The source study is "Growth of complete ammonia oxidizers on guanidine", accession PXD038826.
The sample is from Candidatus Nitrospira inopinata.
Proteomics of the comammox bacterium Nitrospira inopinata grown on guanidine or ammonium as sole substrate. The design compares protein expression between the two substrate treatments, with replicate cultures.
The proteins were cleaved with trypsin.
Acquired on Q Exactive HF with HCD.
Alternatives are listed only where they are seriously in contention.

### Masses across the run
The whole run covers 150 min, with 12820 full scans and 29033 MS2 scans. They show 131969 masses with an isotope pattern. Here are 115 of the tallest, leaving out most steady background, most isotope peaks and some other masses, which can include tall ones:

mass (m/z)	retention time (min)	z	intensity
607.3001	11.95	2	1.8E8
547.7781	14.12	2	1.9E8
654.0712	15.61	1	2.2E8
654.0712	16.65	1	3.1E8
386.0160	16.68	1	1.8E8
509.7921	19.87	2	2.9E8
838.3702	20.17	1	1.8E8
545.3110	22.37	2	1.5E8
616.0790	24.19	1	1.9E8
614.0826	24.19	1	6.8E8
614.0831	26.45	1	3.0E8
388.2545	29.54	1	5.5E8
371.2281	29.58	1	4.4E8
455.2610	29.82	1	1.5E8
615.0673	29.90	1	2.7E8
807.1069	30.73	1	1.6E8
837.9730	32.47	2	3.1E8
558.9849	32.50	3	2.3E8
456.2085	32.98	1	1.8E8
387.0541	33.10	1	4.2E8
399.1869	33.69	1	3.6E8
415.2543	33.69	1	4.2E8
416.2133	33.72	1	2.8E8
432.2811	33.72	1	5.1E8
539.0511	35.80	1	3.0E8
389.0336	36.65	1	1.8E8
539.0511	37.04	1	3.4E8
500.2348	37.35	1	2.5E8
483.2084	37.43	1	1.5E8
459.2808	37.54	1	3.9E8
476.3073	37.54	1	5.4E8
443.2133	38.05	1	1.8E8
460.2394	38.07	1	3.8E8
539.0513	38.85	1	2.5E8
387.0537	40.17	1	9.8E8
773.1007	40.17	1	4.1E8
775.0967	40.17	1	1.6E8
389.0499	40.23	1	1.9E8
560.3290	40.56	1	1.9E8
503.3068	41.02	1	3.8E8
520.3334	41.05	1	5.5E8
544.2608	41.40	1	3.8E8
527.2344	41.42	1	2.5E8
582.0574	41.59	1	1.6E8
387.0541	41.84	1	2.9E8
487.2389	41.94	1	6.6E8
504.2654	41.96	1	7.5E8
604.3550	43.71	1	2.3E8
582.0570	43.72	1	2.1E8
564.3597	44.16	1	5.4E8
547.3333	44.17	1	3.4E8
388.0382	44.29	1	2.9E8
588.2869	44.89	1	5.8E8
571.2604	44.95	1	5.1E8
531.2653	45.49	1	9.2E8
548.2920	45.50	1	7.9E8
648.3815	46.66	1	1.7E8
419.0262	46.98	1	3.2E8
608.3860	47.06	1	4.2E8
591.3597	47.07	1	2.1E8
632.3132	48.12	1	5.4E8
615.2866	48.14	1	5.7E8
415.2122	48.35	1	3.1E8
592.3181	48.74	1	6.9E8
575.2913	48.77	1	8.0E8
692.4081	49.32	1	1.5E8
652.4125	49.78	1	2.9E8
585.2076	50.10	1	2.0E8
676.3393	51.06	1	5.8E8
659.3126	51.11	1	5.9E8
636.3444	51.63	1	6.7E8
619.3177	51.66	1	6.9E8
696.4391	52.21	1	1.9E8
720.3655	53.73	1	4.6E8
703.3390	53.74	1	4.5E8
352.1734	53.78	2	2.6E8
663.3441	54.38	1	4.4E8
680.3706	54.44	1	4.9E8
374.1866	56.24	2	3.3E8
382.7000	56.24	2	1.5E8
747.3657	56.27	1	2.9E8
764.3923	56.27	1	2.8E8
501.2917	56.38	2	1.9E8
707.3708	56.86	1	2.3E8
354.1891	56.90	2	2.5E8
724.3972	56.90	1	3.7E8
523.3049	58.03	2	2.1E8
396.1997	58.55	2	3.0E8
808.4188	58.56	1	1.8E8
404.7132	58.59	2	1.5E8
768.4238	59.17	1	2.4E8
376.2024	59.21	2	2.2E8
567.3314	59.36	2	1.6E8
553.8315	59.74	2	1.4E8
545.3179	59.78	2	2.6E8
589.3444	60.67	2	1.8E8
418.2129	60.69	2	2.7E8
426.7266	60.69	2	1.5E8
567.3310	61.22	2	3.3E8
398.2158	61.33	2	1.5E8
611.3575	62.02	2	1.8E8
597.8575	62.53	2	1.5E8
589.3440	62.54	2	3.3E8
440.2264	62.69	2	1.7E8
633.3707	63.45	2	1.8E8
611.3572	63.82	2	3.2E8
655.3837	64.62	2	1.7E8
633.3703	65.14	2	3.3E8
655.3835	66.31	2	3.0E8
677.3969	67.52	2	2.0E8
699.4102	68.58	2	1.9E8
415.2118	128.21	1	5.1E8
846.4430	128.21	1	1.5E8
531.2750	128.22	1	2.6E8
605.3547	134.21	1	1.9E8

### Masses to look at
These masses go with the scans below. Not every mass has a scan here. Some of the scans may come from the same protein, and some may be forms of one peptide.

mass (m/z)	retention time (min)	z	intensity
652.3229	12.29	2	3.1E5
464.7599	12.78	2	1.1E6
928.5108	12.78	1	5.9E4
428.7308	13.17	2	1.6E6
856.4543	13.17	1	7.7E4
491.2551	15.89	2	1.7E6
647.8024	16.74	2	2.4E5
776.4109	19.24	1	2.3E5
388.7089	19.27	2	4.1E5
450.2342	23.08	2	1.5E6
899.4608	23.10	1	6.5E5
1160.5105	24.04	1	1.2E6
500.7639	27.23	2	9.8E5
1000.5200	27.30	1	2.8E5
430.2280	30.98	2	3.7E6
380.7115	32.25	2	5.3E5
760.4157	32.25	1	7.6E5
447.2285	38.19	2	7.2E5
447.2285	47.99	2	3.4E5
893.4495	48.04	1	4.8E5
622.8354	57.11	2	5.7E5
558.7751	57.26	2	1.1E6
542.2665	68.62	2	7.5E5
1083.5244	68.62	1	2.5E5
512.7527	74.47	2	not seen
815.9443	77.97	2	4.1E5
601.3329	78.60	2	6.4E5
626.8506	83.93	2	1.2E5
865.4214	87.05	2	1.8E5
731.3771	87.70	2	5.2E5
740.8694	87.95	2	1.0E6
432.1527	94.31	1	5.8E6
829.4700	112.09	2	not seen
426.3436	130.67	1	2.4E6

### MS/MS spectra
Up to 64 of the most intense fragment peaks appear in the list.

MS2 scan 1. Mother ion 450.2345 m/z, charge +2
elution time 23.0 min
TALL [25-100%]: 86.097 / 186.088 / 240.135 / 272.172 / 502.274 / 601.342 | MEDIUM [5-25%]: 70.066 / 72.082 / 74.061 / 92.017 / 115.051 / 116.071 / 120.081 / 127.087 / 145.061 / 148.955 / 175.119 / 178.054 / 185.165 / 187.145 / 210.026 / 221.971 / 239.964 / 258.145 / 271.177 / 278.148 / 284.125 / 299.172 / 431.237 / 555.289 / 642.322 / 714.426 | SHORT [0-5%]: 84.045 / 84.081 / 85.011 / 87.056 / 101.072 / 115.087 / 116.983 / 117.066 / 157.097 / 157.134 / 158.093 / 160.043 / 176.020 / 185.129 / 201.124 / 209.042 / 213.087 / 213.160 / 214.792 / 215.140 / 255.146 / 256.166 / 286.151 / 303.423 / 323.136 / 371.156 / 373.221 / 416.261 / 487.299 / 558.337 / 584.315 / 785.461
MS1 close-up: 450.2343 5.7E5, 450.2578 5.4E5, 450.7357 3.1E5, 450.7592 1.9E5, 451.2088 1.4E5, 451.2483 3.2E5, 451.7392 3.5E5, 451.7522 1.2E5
Ions assigned: 70.066: immonium P, 74.061: immonium T, 86.097: immonium L/I, 117.066: a1, 145.061: b1, 158.093: y1-NH3, 175.119: y1, 201.124: int LS, 213.087: int DP, 240.135: b2-H2O, 255.146: y2-NH3, 258.145: b2, 272.172: y2, 278.148: y5++, 284.125: int PAD, 371.156: int SPAD, 555.289: y5, 642.322: y6
Top candidate: (carb)-TLSPADPR - 90%
Protein: Putative Glycogen debranching enzyme (NITINOP_2710, A0A0S4L0X7, Candidatus Nitrospira)

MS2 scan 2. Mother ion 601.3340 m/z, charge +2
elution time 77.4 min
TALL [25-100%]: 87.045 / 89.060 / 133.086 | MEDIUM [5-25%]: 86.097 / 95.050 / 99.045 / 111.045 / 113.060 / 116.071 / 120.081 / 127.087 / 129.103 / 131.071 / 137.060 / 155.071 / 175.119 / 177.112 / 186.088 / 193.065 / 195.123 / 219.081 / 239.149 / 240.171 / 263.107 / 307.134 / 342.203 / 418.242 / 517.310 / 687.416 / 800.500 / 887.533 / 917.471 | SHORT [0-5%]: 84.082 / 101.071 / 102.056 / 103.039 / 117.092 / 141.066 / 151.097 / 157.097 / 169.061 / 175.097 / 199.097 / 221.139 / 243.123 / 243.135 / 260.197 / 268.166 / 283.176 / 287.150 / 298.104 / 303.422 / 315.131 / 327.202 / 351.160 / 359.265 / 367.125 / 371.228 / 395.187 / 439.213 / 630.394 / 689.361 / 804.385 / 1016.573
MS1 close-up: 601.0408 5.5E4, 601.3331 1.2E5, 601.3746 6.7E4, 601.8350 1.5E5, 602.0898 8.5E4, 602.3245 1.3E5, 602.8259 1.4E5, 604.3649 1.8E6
Ions assigned: 86.097: immonium L/I, 102.056: immonium E, 169.061: b2-NH3, 175.119: y1, 186.088: b2, 298.104: b3-NH3, 315.131: b3, 418.242: y4, 517.310: y5, 630.394: y6, 687.416: y7, 800.500: y8, 887.533: y9, 1016.573: y10
Top candidate: ANESLGLVTAAR - 99%
Protein: Lipoprotein (NITINOP_3323, A0A0S4KV72, Candidatus Nitrospira)

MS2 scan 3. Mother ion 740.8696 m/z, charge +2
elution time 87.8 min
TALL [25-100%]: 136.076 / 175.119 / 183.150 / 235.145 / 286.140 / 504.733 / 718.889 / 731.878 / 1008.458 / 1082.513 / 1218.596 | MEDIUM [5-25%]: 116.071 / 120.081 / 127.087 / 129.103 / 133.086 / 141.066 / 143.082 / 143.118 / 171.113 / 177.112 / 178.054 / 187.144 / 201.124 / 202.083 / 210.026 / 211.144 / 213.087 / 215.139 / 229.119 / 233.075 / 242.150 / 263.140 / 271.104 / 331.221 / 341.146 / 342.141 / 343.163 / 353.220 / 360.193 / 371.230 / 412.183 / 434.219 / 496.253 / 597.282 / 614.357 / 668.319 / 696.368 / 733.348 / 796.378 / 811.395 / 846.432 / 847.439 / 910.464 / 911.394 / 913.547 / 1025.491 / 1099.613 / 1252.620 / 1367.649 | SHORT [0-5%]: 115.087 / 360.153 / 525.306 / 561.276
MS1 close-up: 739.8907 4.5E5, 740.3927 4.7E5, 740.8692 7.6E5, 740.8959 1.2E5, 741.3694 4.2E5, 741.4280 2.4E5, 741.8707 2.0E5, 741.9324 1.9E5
Ions assigned: 136.076: immonium Y, 175.119: y1, 201.124: a2, 229.119: b2, 286.140: b3, 343.163: int DGLG, 496.253: y4, 504.733: y9-NH3++, 696.368: y6, 811.395: y7, 910.464: y8, 1008.458: y9-NH3, 1025.491: y9, 1082.513: y10, 1252.620: y12, 1367.649: y13
Top candidate: IDGLGDVDSISAYR - 99%
Protein: PEP-CTERM protein-sorting domain-containing protein (NITINOP_3193, A0A0S4KVL6, Candidatus Nitrospira)

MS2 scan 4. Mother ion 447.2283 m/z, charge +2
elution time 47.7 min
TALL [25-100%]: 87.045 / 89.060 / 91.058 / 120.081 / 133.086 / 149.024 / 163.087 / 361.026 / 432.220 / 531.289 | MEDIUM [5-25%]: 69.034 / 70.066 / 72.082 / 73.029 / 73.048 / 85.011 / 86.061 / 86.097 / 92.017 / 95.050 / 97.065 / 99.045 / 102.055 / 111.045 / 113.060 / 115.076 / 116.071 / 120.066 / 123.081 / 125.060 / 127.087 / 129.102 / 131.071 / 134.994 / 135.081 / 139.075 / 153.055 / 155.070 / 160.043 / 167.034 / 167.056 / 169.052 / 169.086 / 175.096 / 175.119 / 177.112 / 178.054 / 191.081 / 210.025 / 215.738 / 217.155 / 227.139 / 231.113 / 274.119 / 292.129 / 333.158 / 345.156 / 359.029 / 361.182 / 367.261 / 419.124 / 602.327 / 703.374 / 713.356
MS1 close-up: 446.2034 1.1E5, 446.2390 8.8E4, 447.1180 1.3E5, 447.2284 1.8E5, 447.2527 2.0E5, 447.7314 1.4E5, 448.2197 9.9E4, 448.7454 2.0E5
Ions assigned: 72.082: immonium V, 102.055: immonium E, 120.081: immonium F, 163.087: a1, 175.119: y1, 191.081: b1, 274.119: b2-H2O, 292.129: b2, 345.156: b3-H2O, 361.182: y3, 432.220: y4, 531.289: y5, 602.327: y6, 703.374: y7
Top candidate: (carb)-FTAVAGER - 90%
Protein: Catalase (katA, A0A0S4KSX5, Candidatus Nitrospira)

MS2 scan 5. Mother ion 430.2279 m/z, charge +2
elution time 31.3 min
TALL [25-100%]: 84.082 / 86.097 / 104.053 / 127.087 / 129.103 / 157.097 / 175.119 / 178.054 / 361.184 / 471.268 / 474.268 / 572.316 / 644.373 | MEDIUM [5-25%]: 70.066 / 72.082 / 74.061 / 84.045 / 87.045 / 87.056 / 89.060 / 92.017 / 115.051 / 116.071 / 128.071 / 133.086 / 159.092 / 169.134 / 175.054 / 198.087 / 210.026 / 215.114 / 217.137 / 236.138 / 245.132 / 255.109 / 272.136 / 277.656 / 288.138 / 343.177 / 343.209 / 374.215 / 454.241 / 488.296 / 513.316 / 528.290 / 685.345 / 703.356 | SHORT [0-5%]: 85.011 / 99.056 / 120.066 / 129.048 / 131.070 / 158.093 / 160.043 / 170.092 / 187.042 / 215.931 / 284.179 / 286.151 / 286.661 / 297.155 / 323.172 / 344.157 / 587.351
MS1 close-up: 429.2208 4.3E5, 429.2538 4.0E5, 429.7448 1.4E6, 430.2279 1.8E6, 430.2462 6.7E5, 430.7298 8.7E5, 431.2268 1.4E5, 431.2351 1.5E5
Ions assigned: 70.066: immonium P, 74.061: immonium T, 84.045: immonium Q-NH3, 86.097: immonium L/I, 104.053: immonium M, 129.103: a1, 157.097: b1, 158.093: y1-NH3, 175.119: y1, 236.138: y4++, 277.656: y5-H2O++, 286.151: y2-NH3, 286.661: y5++, 288.138: b2, 297.155: int PAQ, 343.177: y6-H2O++, 374.215: y3, 454.241: y4-NH3, 471.268: y4, 572.316: y5, 703.356: y6
Top candidate: (carb)-LMTPAQR - 90%
Protein: Catalase (katA, A0A0S4KSX5, Candidatus Nitrospira)

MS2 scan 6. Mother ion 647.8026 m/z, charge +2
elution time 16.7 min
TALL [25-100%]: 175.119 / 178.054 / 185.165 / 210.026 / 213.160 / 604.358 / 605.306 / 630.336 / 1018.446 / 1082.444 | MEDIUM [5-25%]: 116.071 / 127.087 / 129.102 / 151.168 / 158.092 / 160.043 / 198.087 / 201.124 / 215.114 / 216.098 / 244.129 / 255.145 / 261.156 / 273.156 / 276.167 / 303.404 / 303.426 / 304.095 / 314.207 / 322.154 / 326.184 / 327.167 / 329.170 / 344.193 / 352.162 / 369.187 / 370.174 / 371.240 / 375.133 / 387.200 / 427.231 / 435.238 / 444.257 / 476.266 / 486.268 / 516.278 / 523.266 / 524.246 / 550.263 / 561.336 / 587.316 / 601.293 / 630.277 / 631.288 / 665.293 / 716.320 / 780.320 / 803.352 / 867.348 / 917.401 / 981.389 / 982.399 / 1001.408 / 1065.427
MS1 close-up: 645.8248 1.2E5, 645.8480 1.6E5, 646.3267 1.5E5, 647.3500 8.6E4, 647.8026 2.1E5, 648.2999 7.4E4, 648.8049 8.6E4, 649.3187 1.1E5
Ions assigned: 158.092: y1-NH3, 175.119: y1, 185.165: a2, 213.160: b2, 314.207: b3, 322.154: y2, 371.240: y3-CH4SO, 435.238: y3, 486.268: y4-CH4SO, 550.263: y4, 601.293: y5-CH4SO, 665.293: y5, 716.320: y6-CH4SO, 780.320: y6, 803.352: y7-CH4SO, 867.348: y7, 917.401: y8-CH4SO, 981.389: y8, 982.399: y8 13C, 1018.446: y9-CH4SO, 1082.444: y9
Top candidate: IVTNSDDDLM(ox)R - 99%
Protein: Glutathionyl-hydroquinone reductase YqjG (yqjG, A0A0S4KQZ2, Candidatus Nitrospira)

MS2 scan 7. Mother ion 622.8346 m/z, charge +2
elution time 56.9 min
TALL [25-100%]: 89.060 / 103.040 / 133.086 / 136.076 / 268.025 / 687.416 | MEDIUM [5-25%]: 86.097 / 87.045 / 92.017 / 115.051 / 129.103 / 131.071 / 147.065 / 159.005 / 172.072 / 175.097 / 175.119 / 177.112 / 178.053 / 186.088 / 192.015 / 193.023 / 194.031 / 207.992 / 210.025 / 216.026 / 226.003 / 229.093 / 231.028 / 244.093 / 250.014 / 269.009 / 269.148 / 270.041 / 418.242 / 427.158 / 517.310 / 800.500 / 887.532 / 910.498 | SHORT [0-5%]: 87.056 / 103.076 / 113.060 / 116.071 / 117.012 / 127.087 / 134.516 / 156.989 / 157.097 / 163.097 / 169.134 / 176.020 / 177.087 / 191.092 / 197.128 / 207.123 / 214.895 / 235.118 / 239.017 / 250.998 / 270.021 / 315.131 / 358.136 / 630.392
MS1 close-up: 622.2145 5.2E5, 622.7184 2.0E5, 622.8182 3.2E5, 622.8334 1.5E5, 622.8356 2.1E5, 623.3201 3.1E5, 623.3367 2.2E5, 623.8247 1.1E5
Relative to scan 2, the neutral mass is about 43.00 Da heavier. Recurring here: that scan's y1, y4, y5, y6, y7, y8 and y9. Shifted by that mass: scan 2's b2 to 229.093, b3 to 358.136.
Ions assigned: 86.097: immonium L/I, 87.056: a1, 115.051: b1, 175.119: y1, 229.093: b2, 358.136: b3, 418.242: y4, 427.158: b4-H2O, 517.310: y5, 630.392: y6, 687.416: y7, 800.500: y8, 887.532: y9
Top candidate: (carb)-ANESLGLVTAAR - 85%; something else - 15%
Protein: Lipoprotein (NITINOP_3323, A0A0S4KV72, Candidatus Nitrospira)

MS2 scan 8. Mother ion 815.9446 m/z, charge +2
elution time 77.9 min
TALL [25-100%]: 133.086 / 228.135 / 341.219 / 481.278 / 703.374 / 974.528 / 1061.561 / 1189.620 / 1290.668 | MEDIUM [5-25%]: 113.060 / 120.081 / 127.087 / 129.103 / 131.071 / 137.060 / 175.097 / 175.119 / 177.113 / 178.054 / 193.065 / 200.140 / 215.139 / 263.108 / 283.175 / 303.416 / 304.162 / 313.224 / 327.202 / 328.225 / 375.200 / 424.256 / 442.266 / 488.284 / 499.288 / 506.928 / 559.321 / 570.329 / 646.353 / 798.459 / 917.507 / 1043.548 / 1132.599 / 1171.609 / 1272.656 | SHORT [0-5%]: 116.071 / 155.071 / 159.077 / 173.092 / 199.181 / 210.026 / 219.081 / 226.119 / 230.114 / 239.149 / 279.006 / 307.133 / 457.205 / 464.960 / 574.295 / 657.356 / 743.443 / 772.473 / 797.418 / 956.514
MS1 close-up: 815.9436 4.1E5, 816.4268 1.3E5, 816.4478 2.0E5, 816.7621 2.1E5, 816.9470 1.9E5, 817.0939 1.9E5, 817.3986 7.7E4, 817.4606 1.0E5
Ions assigned: 159.077: int TG, 175.119: y1, 200.140: a2, 215.139: int IT, 228.135: b2, 230.114: int TGA, 304.162: y2, 313.224: a3, 328.225: int LIT, 341.219: b3, 375.200: y3, 424.256: b4-H2O, 442.266: b4, 481.278: b5-H2O, 488.284: y4, 499.288: b5, 559.321: y5, 570.329: b6, 646.353: y6, 657.356: b7, 703.374: y7, 797.418: b9-H2O, 917.507: y9, 956.514: y10-H2O, 974.528: y10, 1043.548: y11-H2O, 1061.561: y11, 1132.599: y12, 1171.609: y13-H2O, 1189.620: y13, 1272.656: y14-H2O, 1290.668: y14
Top candidate: (carb)-ALITGASGTLGSAIAER - 90%
Protein: 3-oxoacyl-[acyl-carrier-protein] reductase FabG (fabG, A0A0S4KPC0, Candidatus Nitrospira)

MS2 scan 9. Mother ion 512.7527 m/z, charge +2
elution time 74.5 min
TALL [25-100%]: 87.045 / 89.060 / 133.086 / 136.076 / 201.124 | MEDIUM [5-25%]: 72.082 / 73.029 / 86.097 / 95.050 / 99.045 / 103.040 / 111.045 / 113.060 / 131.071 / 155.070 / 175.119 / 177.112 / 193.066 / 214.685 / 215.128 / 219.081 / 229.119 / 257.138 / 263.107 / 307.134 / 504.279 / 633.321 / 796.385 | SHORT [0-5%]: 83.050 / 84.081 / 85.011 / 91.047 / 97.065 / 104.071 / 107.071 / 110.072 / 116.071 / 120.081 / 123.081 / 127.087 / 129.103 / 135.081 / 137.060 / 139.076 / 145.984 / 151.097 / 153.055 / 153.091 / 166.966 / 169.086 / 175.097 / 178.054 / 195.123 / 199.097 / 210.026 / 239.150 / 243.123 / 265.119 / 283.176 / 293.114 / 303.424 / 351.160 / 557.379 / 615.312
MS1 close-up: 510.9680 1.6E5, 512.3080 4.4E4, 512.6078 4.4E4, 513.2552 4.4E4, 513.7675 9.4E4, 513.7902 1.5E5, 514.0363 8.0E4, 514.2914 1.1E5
Ions assigned: 86.097: immonium L/I, 136.076: immonium Y, 175.119: y1, 201.124: a2, 229.119: b2, 504.279: y4, 615.312: y5-H2O, 633.321: y5, 796.385: y6
Top candidate: DLYESIER - 70%; something else - 30%
Protein: Catalase (katA, A0A0S4KSX5, Candidatus Nitrospira), if the peptide is right

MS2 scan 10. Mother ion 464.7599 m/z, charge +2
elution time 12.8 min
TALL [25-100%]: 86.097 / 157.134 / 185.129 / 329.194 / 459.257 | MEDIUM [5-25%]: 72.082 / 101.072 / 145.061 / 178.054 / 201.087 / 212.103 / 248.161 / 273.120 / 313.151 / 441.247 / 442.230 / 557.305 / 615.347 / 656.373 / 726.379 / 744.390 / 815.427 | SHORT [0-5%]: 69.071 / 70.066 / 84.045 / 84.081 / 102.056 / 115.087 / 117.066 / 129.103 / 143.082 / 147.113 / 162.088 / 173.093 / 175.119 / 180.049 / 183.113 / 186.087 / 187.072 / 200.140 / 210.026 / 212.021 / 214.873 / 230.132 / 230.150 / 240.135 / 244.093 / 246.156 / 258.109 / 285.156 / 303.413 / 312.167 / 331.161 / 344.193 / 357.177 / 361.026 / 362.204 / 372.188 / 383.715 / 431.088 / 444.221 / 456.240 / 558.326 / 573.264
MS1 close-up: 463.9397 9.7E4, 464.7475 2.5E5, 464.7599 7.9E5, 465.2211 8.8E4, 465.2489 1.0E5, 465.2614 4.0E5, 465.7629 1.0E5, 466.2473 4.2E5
Ions assigned: 70.066: immonium P, 72.082: immonium V, 84.045: immonium E-H2O, 84.081: immonium K-NH3, 86.097: immonium L/I, 102.056: immonium E, 129.103: y1-H2O, 147.113: y1, 157.134: a2, 173.093: int AE-CO, 185.129: b2, 187.072: int EG, 201.087: int AE, 212.103: int PN, 230.132: y4++, 230.150: y2-H2O, 248.161: y2, 258.109: int AEG, 313.151: int PNT, 344.193: y3-H2O, 357.177: int AEGV, 362.204: y3, 441.247: y4-H2O, 442.230: y4-NH3, 459.257: y4, 558.326: y5, 615.347: y6, 726.379: y7-H2O, 744.390: y7, 815.427: y8
Top candidate: IAEGVPNTK - 99%
Protein: Putative Cytochrome c (NITINOP_1588, A0A0S4KQ50, Candidatus Nitrospira)

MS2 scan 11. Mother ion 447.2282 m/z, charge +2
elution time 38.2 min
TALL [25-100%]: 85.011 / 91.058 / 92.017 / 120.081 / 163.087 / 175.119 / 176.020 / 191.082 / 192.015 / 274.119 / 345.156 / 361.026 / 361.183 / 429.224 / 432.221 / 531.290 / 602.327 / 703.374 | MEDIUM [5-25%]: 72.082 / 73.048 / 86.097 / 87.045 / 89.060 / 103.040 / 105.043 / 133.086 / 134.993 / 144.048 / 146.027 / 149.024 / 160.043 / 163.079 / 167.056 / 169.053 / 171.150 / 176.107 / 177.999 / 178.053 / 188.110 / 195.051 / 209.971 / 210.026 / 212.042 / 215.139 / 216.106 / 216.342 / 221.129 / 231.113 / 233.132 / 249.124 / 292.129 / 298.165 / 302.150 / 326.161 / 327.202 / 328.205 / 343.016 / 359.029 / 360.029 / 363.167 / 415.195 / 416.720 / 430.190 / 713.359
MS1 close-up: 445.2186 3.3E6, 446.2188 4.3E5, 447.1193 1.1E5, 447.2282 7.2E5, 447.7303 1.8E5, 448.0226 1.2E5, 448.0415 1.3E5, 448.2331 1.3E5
The same precursor as scan 4, but 9 min earlier. Shared peaks include that scan's b1, b2, y1, y3, y4, y5, y6 and y7.
Ions assigned: 72.082: immonium V, 120.081: immonium F, 163.087: a1, 175.119: y1, 191.082: b1, 274.119: b2-H2O, 292.129: b2, 345.156: b3-H2O, 361.183: y3, 363.167: b3, 415.195: y4-NH3, 432.221: y4, 531.290: y5, 602.327: y6, 703.374: y7
Top candidate: (carb)-FTAVAGER - 90%
Protein: Catalase (katA, A0A0S4KSX5, Candidatus Nitrospira)

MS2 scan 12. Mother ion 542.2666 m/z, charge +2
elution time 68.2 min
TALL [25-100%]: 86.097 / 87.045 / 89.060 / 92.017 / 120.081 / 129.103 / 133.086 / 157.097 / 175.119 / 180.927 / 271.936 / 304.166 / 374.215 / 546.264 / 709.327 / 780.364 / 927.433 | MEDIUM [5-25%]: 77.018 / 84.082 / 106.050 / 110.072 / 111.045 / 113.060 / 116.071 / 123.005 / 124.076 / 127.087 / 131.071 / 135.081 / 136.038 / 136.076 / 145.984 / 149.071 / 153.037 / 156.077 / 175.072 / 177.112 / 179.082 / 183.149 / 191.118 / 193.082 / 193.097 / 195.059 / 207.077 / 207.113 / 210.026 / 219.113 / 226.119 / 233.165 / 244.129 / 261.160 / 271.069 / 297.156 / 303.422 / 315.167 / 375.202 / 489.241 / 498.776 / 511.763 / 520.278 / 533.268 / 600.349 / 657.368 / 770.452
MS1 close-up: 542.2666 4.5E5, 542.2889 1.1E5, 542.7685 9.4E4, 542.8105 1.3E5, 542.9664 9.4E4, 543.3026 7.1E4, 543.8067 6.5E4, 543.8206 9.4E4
Ions assigned: 86.097: immonium L/I, 120.081: immonium F, 129.103: a1, 136.076: immonium Y, 157.097: b1, 175.119: y1, 191.118: int FA-CO, 219.113: int FA, 304.166: b2, 374.215: y3, 375.202: b3, 489.241: y4, 546.264: y5, 709.327: y6, 780.364: y7, 927.433: y8
Top candidate: (carb)-LFAYGDAQR - 90%
Protein: Catalase (katA, A0A0S4KSX5, Candidatus Nitrospira)

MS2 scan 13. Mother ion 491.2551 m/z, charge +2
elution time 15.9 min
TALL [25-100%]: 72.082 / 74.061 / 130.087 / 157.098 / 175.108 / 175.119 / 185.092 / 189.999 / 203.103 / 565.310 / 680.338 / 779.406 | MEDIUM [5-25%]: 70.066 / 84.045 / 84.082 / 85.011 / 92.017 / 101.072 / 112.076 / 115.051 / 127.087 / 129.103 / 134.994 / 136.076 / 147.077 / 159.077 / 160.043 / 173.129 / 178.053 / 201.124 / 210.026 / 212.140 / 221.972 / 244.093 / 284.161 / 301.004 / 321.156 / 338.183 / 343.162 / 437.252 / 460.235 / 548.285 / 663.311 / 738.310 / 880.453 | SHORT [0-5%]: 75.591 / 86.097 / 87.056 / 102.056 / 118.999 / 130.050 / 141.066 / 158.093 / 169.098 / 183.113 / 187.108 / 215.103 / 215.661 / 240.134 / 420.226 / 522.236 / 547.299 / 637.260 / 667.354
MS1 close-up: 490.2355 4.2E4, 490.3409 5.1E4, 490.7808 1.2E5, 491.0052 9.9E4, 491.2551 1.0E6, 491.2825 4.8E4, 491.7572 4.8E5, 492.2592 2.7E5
Ions assigned: 72.082: immonium V, 74.061: a1, 84.045: immonium Q-NH3, 101.072: immonium Q, 136.076: immonium Y, 158.093: y1-NH3, 173.129: int TV-CO, 175.108: a2, 175.119: y1, 183.113: int TV-H2O, 185.092: b2-H2O, 187.108: int VD-CO, 201.124: int TV, 203.103: b2, 215.103: int VD, 244.093: int DQ, 284.161: b3-H2O, 321.156: y2-NH3, 338.183: y2, 343.162: int VDQ, 420.226: y3-NH3, 437.252: y3, 547.299: y4-H2O, 548.285: y4-NH3, 565.310: y4, 663.311: y5-NH3, 680.338: y5, 779.406: y6, 880.453: y7
Top candidate: TTVDQVYR - 99%
Protein: RNA polymerase subunit sigma-24 (NITINOP_1532, A0A0S4KVU3, Candidatus Nitrospira)

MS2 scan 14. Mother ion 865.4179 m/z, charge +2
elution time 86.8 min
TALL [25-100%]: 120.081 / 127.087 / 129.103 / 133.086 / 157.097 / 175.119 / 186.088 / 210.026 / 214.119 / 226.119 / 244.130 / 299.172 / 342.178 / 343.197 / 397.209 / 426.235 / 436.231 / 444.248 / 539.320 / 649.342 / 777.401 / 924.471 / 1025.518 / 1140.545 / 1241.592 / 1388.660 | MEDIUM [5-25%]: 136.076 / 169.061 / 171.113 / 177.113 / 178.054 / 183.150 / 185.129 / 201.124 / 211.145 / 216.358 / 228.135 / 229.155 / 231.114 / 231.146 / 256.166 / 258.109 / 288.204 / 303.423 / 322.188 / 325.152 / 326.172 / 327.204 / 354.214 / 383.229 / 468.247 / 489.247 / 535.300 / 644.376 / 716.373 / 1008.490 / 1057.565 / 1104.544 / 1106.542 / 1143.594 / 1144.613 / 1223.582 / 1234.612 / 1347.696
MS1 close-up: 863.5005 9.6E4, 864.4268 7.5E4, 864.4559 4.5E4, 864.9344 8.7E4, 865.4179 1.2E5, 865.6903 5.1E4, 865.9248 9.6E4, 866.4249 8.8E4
Ions assigned: 120.081: immonium F, 129.103: a1, 157.097: b1, 175.119: y1, 186.088: int GQ, 214.119: b2, 322.188: y2, 325.152: b3-NH3, 342.178: b3, 436.231: y3, 489.247: b4, 535.300: y4, 649.342: y5, 777.401: y6, 924.471: y7, 1008.490: y8-NH3, 1025.518: y8, 1140.545: y9, 1223.582: y10-H2O, 1241.592: y10, 1388.660: y11
Top candidate: (carb)-IGQFTDTFQNVNFR - 85%; something else - 15%
Protein: PEP-CTERM protein-sorting domain-containing protein (NITINOP_3193, A0A0S4KVL6, Candidatus Nitrospira)

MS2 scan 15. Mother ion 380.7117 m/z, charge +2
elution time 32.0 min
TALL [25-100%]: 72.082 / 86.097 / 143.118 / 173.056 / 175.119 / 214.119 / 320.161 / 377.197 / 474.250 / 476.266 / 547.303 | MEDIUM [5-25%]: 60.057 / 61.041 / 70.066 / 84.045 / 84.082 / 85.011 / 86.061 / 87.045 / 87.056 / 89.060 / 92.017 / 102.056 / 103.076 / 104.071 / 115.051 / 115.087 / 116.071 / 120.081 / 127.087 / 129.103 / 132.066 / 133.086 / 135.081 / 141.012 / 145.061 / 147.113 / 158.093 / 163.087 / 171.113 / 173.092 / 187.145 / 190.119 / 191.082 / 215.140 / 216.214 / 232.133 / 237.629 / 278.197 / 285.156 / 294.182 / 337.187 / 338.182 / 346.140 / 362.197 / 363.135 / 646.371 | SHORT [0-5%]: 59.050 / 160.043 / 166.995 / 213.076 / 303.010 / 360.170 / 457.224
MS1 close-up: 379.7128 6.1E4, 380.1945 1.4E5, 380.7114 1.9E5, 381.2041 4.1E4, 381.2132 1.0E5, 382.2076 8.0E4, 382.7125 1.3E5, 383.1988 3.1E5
Ions assigned: 72.082: immonium V, 87.056: a1, 115.051: b1, 158.093: y1-NH3, 175.119: y1, 214.119: b2, 285.156: b3, 360.170: y3-NH3, 377.197: y3, 476.266: y4, 547.303: y5, 646.371: y6
Top candidate: (carb)-AVAVAMR - 85%; something else - 15%
Protein: RNA polymerase subunit sigma-24 (NITINOP_1532, A0A0S4KVU3, Candidatus Nitrospira)

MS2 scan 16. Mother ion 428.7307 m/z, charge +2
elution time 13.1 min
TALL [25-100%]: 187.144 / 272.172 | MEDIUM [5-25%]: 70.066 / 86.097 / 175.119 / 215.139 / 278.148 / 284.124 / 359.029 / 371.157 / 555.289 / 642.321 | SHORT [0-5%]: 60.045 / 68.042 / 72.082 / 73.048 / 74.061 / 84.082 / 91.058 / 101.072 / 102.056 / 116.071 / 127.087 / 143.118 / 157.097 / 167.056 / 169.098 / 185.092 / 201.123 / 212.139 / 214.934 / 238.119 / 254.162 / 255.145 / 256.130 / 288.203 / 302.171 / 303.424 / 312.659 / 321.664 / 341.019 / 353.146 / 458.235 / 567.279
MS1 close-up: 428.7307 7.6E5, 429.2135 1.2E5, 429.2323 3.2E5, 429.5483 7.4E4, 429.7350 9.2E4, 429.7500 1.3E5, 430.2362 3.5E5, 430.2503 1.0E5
Relative to scan 1, the neutral mass is about 43.01 Da lighter. Recurring here: that scan's y1, y2, y5, y5++ and y6. Moved by the same mass: that scan's b2 to 215.139.
Ions assigned: 60.045: immonium S, 70.066: immonium P, 74.061: a1, 86.097: immonium L/I, 157.097: int SP-CO, 169.098: int PA, 175.119: y1, 185.092: int SP, 187.144: a2, 201.123: int LS, 215.139: b2, 238.119: int SPA-H2O, 254.162: y2-H2O, 255.145: y2-NH3, 256.130: int SPA, 272.172: y2, 278.148: y5++, 284.124: int PAD, 302.171: b3, 312.659: y6-H2O++, 321.664: y6++, 371.157: int SPAD, 458.235: y4, 555.289: y5, 567.279: b6-H2O, 642.321: y6
Top candidate: TLSPADPR - 95%
Protein: Putative Glycogen debranching enzyme (NITINOP_2710, A0A0S4L0X7, Candidatus Nitrospira)

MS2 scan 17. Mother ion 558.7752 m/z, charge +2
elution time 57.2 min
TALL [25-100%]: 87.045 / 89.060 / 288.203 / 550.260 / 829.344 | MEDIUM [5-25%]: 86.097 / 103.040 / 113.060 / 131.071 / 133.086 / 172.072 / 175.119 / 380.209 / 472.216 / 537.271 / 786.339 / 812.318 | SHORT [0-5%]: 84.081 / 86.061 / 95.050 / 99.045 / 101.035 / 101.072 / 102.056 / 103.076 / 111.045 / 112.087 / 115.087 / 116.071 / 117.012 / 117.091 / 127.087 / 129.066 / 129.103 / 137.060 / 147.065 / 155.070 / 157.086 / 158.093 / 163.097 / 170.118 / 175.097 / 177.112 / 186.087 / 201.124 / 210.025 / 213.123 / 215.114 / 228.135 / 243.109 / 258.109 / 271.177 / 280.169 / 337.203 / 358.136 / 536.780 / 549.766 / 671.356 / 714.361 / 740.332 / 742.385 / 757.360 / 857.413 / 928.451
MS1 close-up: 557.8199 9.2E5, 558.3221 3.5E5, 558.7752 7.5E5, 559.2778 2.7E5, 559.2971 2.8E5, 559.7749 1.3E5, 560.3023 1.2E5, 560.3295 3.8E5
Ions assigned: 86.097: immonium L/I, 101.035: b1, 102.056: immonium E, 112.087: immonium R-NH3, 158.093: y1-NH3, 172.072: b2, 175.119: y1, 215.114: a3, 243.109: b3, 258.109: int AAD, 271.177: y2-NH3, 288.203: y2, 358.136: b4, 380.209: y6++, 472.216: int DAER, 549.766: prec-H2O++, 550.260: prec-NH3++, 742.385: y6-NH3, 812.318: b8-NH3, 829.344: b8, 857.413: y7-NH3, 928.451: y8-NH3
Top candidate: (carb)-GAADAERDIR - 85%; something else - 15%
Protein: Catalase (katA, A0A0S4KSX5, Candidatus Nitrospira)

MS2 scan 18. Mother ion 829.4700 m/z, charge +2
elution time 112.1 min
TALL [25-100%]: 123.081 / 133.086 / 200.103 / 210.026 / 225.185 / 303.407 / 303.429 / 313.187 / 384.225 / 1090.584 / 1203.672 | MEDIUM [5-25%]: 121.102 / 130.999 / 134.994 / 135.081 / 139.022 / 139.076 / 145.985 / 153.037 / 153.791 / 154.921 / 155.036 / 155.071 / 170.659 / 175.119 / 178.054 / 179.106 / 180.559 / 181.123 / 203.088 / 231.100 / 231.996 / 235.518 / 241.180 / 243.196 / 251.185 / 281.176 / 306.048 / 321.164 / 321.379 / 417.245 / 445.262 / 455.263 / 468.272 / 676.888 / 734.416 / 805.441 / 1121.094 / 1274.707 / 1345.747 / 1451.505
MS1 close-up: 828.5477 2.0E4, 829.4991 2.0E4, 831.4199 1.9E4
Ions assigned: 175.119: y1, 200.103: b2, 313.187: b3, 384.225: b4, 417.245: y3, 455.263: b5, 734.416: y6, 1090.584: y9, 1203.672: y10, 1274.707: y11, 1345.747: y12
Top candidate: (carb)-GVIAALQDLGFIIER - 85%; something else - 15%
Protein: Lipoprotein (NITINOP_3323, A0A0S4KV72, Candidatus Nitrospira)

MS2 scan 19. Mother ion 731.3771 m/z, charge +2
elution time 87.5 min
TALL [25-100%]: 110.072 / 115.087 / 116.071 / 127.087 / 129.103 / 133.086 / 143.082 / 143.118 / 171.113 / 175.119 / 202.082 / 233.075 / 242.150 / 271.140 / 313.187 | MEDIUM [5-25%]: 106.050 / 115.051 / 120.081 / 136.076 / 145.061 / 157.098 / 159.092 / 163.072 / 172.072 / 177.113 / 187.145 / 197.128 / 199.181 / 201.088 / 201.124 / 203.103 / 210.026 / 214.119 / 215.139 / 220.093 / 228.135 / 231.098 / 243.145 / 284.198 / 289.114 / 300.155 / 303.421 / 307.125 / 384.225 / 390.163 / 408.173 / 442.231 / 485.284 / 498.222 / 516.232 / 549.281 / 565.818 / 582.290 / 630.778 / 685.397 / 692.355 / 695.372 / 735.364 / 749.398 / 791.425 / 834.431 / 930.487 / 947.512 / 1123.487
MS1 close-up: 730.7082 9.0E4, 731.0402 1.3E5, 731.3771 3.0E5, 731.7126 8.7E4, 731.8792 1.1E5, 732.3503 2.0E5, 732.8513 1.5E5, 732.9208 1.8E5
Ions assigned: 106.050: y1, 115.087: a1, 143.082: b1, 145.061: y2-H2O, 163.072: y2, 202.082: y3-H2O, 220.093: y3, 242.150: b2, 289.114: y4-H2O, 300.155: int VAE, 307.125: y4, 313.187: b3, 390.163: y5-H2O, 408.173: y5, 442.231: b4, 582.290: b6-H2O, 695.372: b7-H2O
Top candidate: (carb)-VVAEGTLDLLTSGGS - 90%
Protein: Uncharacterized protein (NITINOP_3198, A0A0S4KY45, Candidatus Nitrospira)

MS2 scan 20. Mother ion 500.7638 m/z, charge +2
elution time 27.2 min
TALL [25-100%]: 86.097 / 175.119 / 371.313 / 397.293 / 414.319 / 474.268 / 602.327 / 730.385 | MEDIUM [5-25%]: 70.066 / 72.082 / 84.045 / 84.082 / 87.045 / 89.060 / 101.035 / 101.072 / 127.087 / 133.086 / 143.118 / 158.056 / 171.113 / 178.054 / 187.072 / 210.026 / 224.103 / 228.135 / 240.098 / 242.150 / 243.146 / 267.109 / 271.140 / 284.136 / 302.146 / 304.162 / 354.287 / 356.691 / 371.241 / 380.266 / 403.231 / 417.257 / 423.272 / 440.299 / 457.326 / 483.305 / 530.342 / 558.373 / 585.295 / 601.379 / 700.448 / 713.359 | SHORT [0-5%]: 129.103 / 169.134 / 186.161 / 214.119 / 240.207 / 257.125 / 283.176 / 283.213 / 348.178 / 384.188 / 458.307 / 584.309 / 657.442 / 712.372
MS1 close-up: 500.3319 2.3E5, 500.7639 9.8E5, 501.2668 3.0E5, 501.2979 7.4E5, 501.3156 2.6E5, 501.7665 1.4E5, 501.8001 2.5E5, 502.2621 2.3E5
Ions assigned: 72.082: immonium V, 84.045: immonium E-H2O, 86.097: immonium L/I, 101.035: b1, 101.072: immonium Q, 143.118: int GL-CO, 158.056: b2, 171.113: int GL, 175.119: y1, 242.150: int LQ, 243.146: a3, 257.125: int QQ, 271.140: b3, 304.162: y2, 356.691: y6-H2O++, 403.231: y3, 474.268: y4, 585.295: y5-NH3, 602.327: y5, 712.372: y6-H2O, 713.359: y6-NH3, 730.385: y6
Top candidate: (carb)-GGLQQAVER - 85%; something else - 15%
Protein: Uncharacterized protein (NITINOP_3198, A0A0S4KY45, Candidatus Nitrospira)

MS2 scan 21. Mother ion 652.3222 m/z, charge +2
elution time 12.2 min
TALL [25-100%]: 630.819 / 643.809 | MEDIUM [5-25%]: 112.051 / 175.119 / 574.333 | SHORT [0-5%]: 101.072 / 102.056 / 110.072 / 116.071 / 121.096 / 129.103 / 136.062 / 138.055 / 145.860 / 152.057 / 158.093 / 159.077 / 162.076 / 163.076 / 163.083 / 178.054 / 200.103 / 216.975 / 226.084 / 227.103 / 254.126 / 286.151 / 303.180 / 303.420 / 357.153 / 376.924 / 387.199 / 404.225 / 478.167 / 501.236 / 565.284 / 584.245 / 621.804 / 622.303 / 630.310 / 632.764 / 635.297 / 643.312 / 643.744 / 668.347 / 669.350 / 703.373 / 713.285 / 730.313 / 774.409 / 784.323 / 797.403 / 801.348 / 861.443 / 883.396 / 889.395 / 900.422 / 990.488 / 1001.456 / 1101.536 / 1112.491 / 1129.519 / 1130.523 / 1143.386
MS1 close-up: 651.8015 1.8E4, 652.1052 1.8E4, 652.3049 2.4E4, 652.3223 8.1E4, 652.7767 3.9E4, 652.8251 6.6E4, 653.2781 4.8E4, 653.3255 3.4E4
Ions assigned: 101.072: immonium Q, 102.056: immonium E, 158.093: y1-NH3, 159.077: int SA, 175.119: y1, 286.151: y2-NH3, 303.180: y2, 387.199: y3-NH3, 404.225: y3, 501.236: b9++, 565.284: y10-NH3++, 574.333: y5, 584.245: b5-NH3, 643.312: prec-H2O++, 643.809: prec-NH3++, 703.373: y6, 713.285: b6-NH3, 730.313: b6, 774.409: y7, 784.323: b7-NH3, 801.348: b7, 861.443: y8, 883.396: b8-NH3, 900.422: b8, 990.488: y9, 1001.456: b9, 1101.536: a10, 1112.491: b10-NH3, 1129.519: b10, 1130.523: b10 13C
Top candidate: (carb)-NRESAEAVTQR - 65%; something else - 35%
Protein: 3-oxoacyl-[acyl-carrier-protein] reductase FabG (fabG, A0A0S4KPC0, Candidatus Nitrospira), if the peptide is right

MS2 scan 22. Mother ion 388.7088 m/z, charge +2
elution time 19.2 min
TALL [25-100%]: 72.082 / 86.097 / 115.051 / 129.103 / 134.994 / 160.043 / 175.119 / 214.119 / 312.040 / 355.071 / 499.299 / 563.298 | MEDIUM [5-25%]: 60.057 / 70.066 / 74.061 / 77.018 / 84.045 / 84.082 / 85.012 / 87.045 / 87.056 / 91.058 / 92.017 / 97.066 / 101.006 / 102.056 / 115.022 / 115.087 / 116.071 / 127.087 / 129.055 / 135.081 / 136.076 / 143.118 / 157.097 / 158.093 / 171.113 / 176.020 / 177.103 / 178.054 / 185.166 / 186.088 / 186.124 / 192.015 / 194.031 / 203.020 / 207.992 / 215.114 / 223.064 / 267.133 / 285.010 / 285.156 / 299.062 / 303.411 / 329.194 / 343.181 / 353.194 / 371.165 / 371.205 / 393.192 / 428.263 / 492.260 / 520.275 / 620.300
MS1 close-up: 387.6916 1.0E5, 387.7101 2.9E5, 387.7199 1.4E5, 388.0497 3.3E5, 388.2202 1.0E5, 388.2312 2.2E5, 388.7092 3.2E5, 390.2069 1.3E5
Compared with scan 15, this peptide measures about 15.99 Da heavier. The peaks in common include scan 15's b1, b2, b3 and y1. Shifted by that mass: scan 15's y3 to 393.192, y4 to 492.260, y5 to 563.298.
Ions assigned: 72.082: immonium V, 87.056: a1, 115.051: b1, 158.093: y1-NH3, 175.119: y1, 186.124: a2, 214.119: b2, 285.156: b3, 329.194: y3-CH4SO, 393.192: y3, 428.263: y4-CH4SO, 492.260: y4, 499.299: y5-CH4SO, 563.298: y5
Top candidate: (carb)-AVAVAM(ox)R - 85%; something else - 15%
Protein: RNA polymerase subunit sigma-24 (NITINOP_1532, A0A0S4KVU3, Candidatus Nitrospira)

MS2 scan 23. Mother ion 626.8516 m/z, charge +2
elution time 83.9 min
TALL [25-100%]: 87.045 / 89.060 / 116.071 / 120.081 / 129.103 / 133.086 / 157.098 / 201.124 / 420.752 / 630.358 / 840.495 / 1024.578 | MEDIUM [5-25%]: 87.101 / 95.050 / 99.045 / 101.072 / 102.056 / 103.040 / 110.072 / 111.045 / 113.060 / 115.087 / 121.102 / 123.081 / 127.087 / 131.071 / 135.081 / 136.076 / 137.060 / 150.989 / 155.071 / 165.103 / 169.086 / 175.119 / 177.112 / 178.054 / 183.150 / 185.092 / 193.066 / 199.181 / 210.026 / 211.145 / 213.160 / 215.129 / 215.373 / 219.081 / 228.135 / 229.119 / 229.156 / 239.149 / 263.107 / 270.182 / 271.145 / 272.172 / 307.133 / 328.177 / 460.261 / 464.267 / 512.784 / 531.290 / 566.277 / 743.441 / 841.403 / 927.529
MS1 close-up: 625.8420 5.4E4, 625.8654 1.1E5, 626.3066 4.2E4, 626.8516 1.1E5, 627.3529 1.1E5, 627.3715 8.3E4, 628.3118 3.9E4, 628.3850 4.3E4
Ions assigned: 102.056: immonium E, 175.119: y1, 201.124: a2, 229.119: b2, 420.752: y7++, 464.267: y8++, 531.290: y4, 630.358: y5, 743.441: y6, 840.495: y7, 927.529: y8, 1024.578: y9
Top candidate: VEPSPIVELNR - 99%
Protein: RNA polymerase subunit sigma-24 (NITINOP_1532, A0A0S4KVU3, Candidatus Nitrospira)

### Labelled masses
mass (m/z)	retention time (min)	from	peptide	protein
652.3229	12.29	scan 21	(carb)-NRESAEAVTQR (uncertain)	fabG, if the peptide is right
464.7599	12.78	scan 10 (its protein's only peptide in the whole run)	IAEGVPNTK	Putative Cytochrome c (A0A0S4KQ50) (rests on one peptide)
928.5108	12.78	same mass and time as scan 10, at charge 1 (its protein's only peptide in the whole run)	IAEGVPNTK	Putative Cytochrome c (A0A0S4KQ50) (rests on one peptide)
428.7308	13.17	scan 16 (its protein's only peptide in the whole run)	TLSPADPR	Putative Glycogen debranching enzyme (A0A0S4L0X7) (rests on one peptide)
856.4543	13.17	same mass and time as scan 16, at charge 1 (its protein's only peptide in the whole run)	TLSPADPR	Putative Glycogen debranching enzyme (A0A0S4L0X7) (rests on one peptide)
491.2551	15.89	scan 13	TTVDQVYR	RNA polymerase subunit sigma-24 (A0A0S4KVU3)
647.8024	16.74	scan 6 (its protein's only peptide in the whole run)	IVTNSDDDLM(ox)R	yqjG (rests on one peptide)
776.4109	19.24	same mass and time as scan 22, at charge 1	(carb)-AVAVAM(ox)R	RNA polymerase subunit sigma-24 (A0A0S4KVU3)
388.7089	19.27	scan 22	(carb)-AVAVAM(ox)R	RNA polymerase subunit sigma-24 (A0A0S4KVU3)
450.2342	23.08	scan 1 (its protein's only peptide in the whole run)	(carb)-TLSPADPR	Putative Glycogen debranching enzyme (A0A0S4L0X7) (rests on one peptide)
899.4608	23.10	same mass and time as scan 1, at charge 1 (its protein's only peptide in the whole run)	(carb)-TLSPADPR	Putative Glycogen debranching enzyme (A0A0S4L0X7) (rests on one peptide)
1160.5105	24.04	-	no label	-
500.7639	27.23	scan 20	(carb)-GGLQQAVER	Uncharacterized protein (A0A0S4KY45)
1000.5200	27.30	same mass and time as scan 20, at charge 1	(carb)-GGLQQAVER	Uncharacterized protein (A0A0S4KY45)
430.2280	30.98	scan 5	(carb)-LMTPAQR	katA
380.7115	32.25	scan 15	(carb)-AVAVAMR	RNA polymerase subunit sigma-24 (A0A0S4KVU3)
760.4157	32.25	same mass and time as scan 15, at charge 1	(carb)-AVAVAMR	RNA polymerase subunit sigma-24 (A0A0S4KVU3)
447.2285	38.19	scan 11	(carb)-FTAVAGER	katA
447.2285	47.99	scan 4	(carb)-FTAVAGER	katA
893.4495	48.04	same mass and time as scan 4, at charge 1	(carb)-FTAVAGER	katA
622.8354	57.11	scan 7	(carb)-ANESLGLVTAAR	Lipoprotein (A0A0S4KV72)
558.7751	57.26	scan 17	(carb)-GAADAERDIR	katA
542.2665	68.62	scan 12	(carb)-LFAYGDAQR	katA
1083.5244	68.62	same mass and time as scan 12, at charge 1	(carb)-LFAYGDAQR	katA
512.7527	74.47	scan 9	DLYESIER (uncertain)	katA, if the peptide is right
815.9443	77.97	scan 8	(carb)-ALITGASGTLGSAIAER	fabG
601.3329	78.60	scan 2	ANESLGLVTAAR	Lipoprotein (A0A0S4KV72)
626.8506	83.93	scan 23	VEPSPIVELNR	RNA polymerase subunit sigma-24 (A0A0S4KVU3)
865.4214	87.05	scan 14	(carb)-IGQFTDTFQNVNFR	PEP-CTERM protein-sorting domain-containing protein (A0A0S4KVL6)
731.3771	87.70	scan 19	(carb)-VVAEGTLDLLTSGGS	Uncharacterized protein (A0A0S4KY45)
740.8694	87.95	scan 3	IDGLGDVDSISAYR	PEP-CTERM protein-sorting domain-containing protein (A0A0S4KVL6)
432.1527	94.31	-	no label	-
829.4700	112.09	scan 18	(carb)-GVIAALQDLGFIIER	Lipoprotein (A0A0S4KV72)
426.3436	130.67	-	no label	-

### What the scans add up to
- Scans 2, 7 and 18: 2 peptides of Lipoprotein (NITINOP_3323, A0A0S4KV72, Candidatus Nitrospira). These scans cover residues 63-89 of its 148 residues.
- Scans 3 and 14: 2 peptides of PEP-CTERM protein-sorting domain-containing protein (NITINOP_3193, A0A0S4KVL6, Candidatus Nitrospira). These scans cover residues 111-138 of its 226 residues.
- Scans 4, 5, 11, 12 and 17: 4 peptides of Catalase (katA, A0A0S4KSX5, Candidatus Nitrospira). These scans cover residues 93-110, 335-343 and 429-435 of its 485 residues. Scan 9 may belong here too.
- Scans 13, 15, 22 and 23: 3 peptides of RNA polymerase subunit sigma-24 (NITINOP_1532, A0A0S4KVU3, Candidatus Nitrospira). These scans cover residues 10-17 and 329-346 of its 416 residues.
- Scans 19 and 20: 2 peptides of Uncharacterized protein (NITINOP_3198, A0A0S4KY45, Candidatus Nitrospira). These scans cover residues 244-252 and 501-515 of its 515 residues.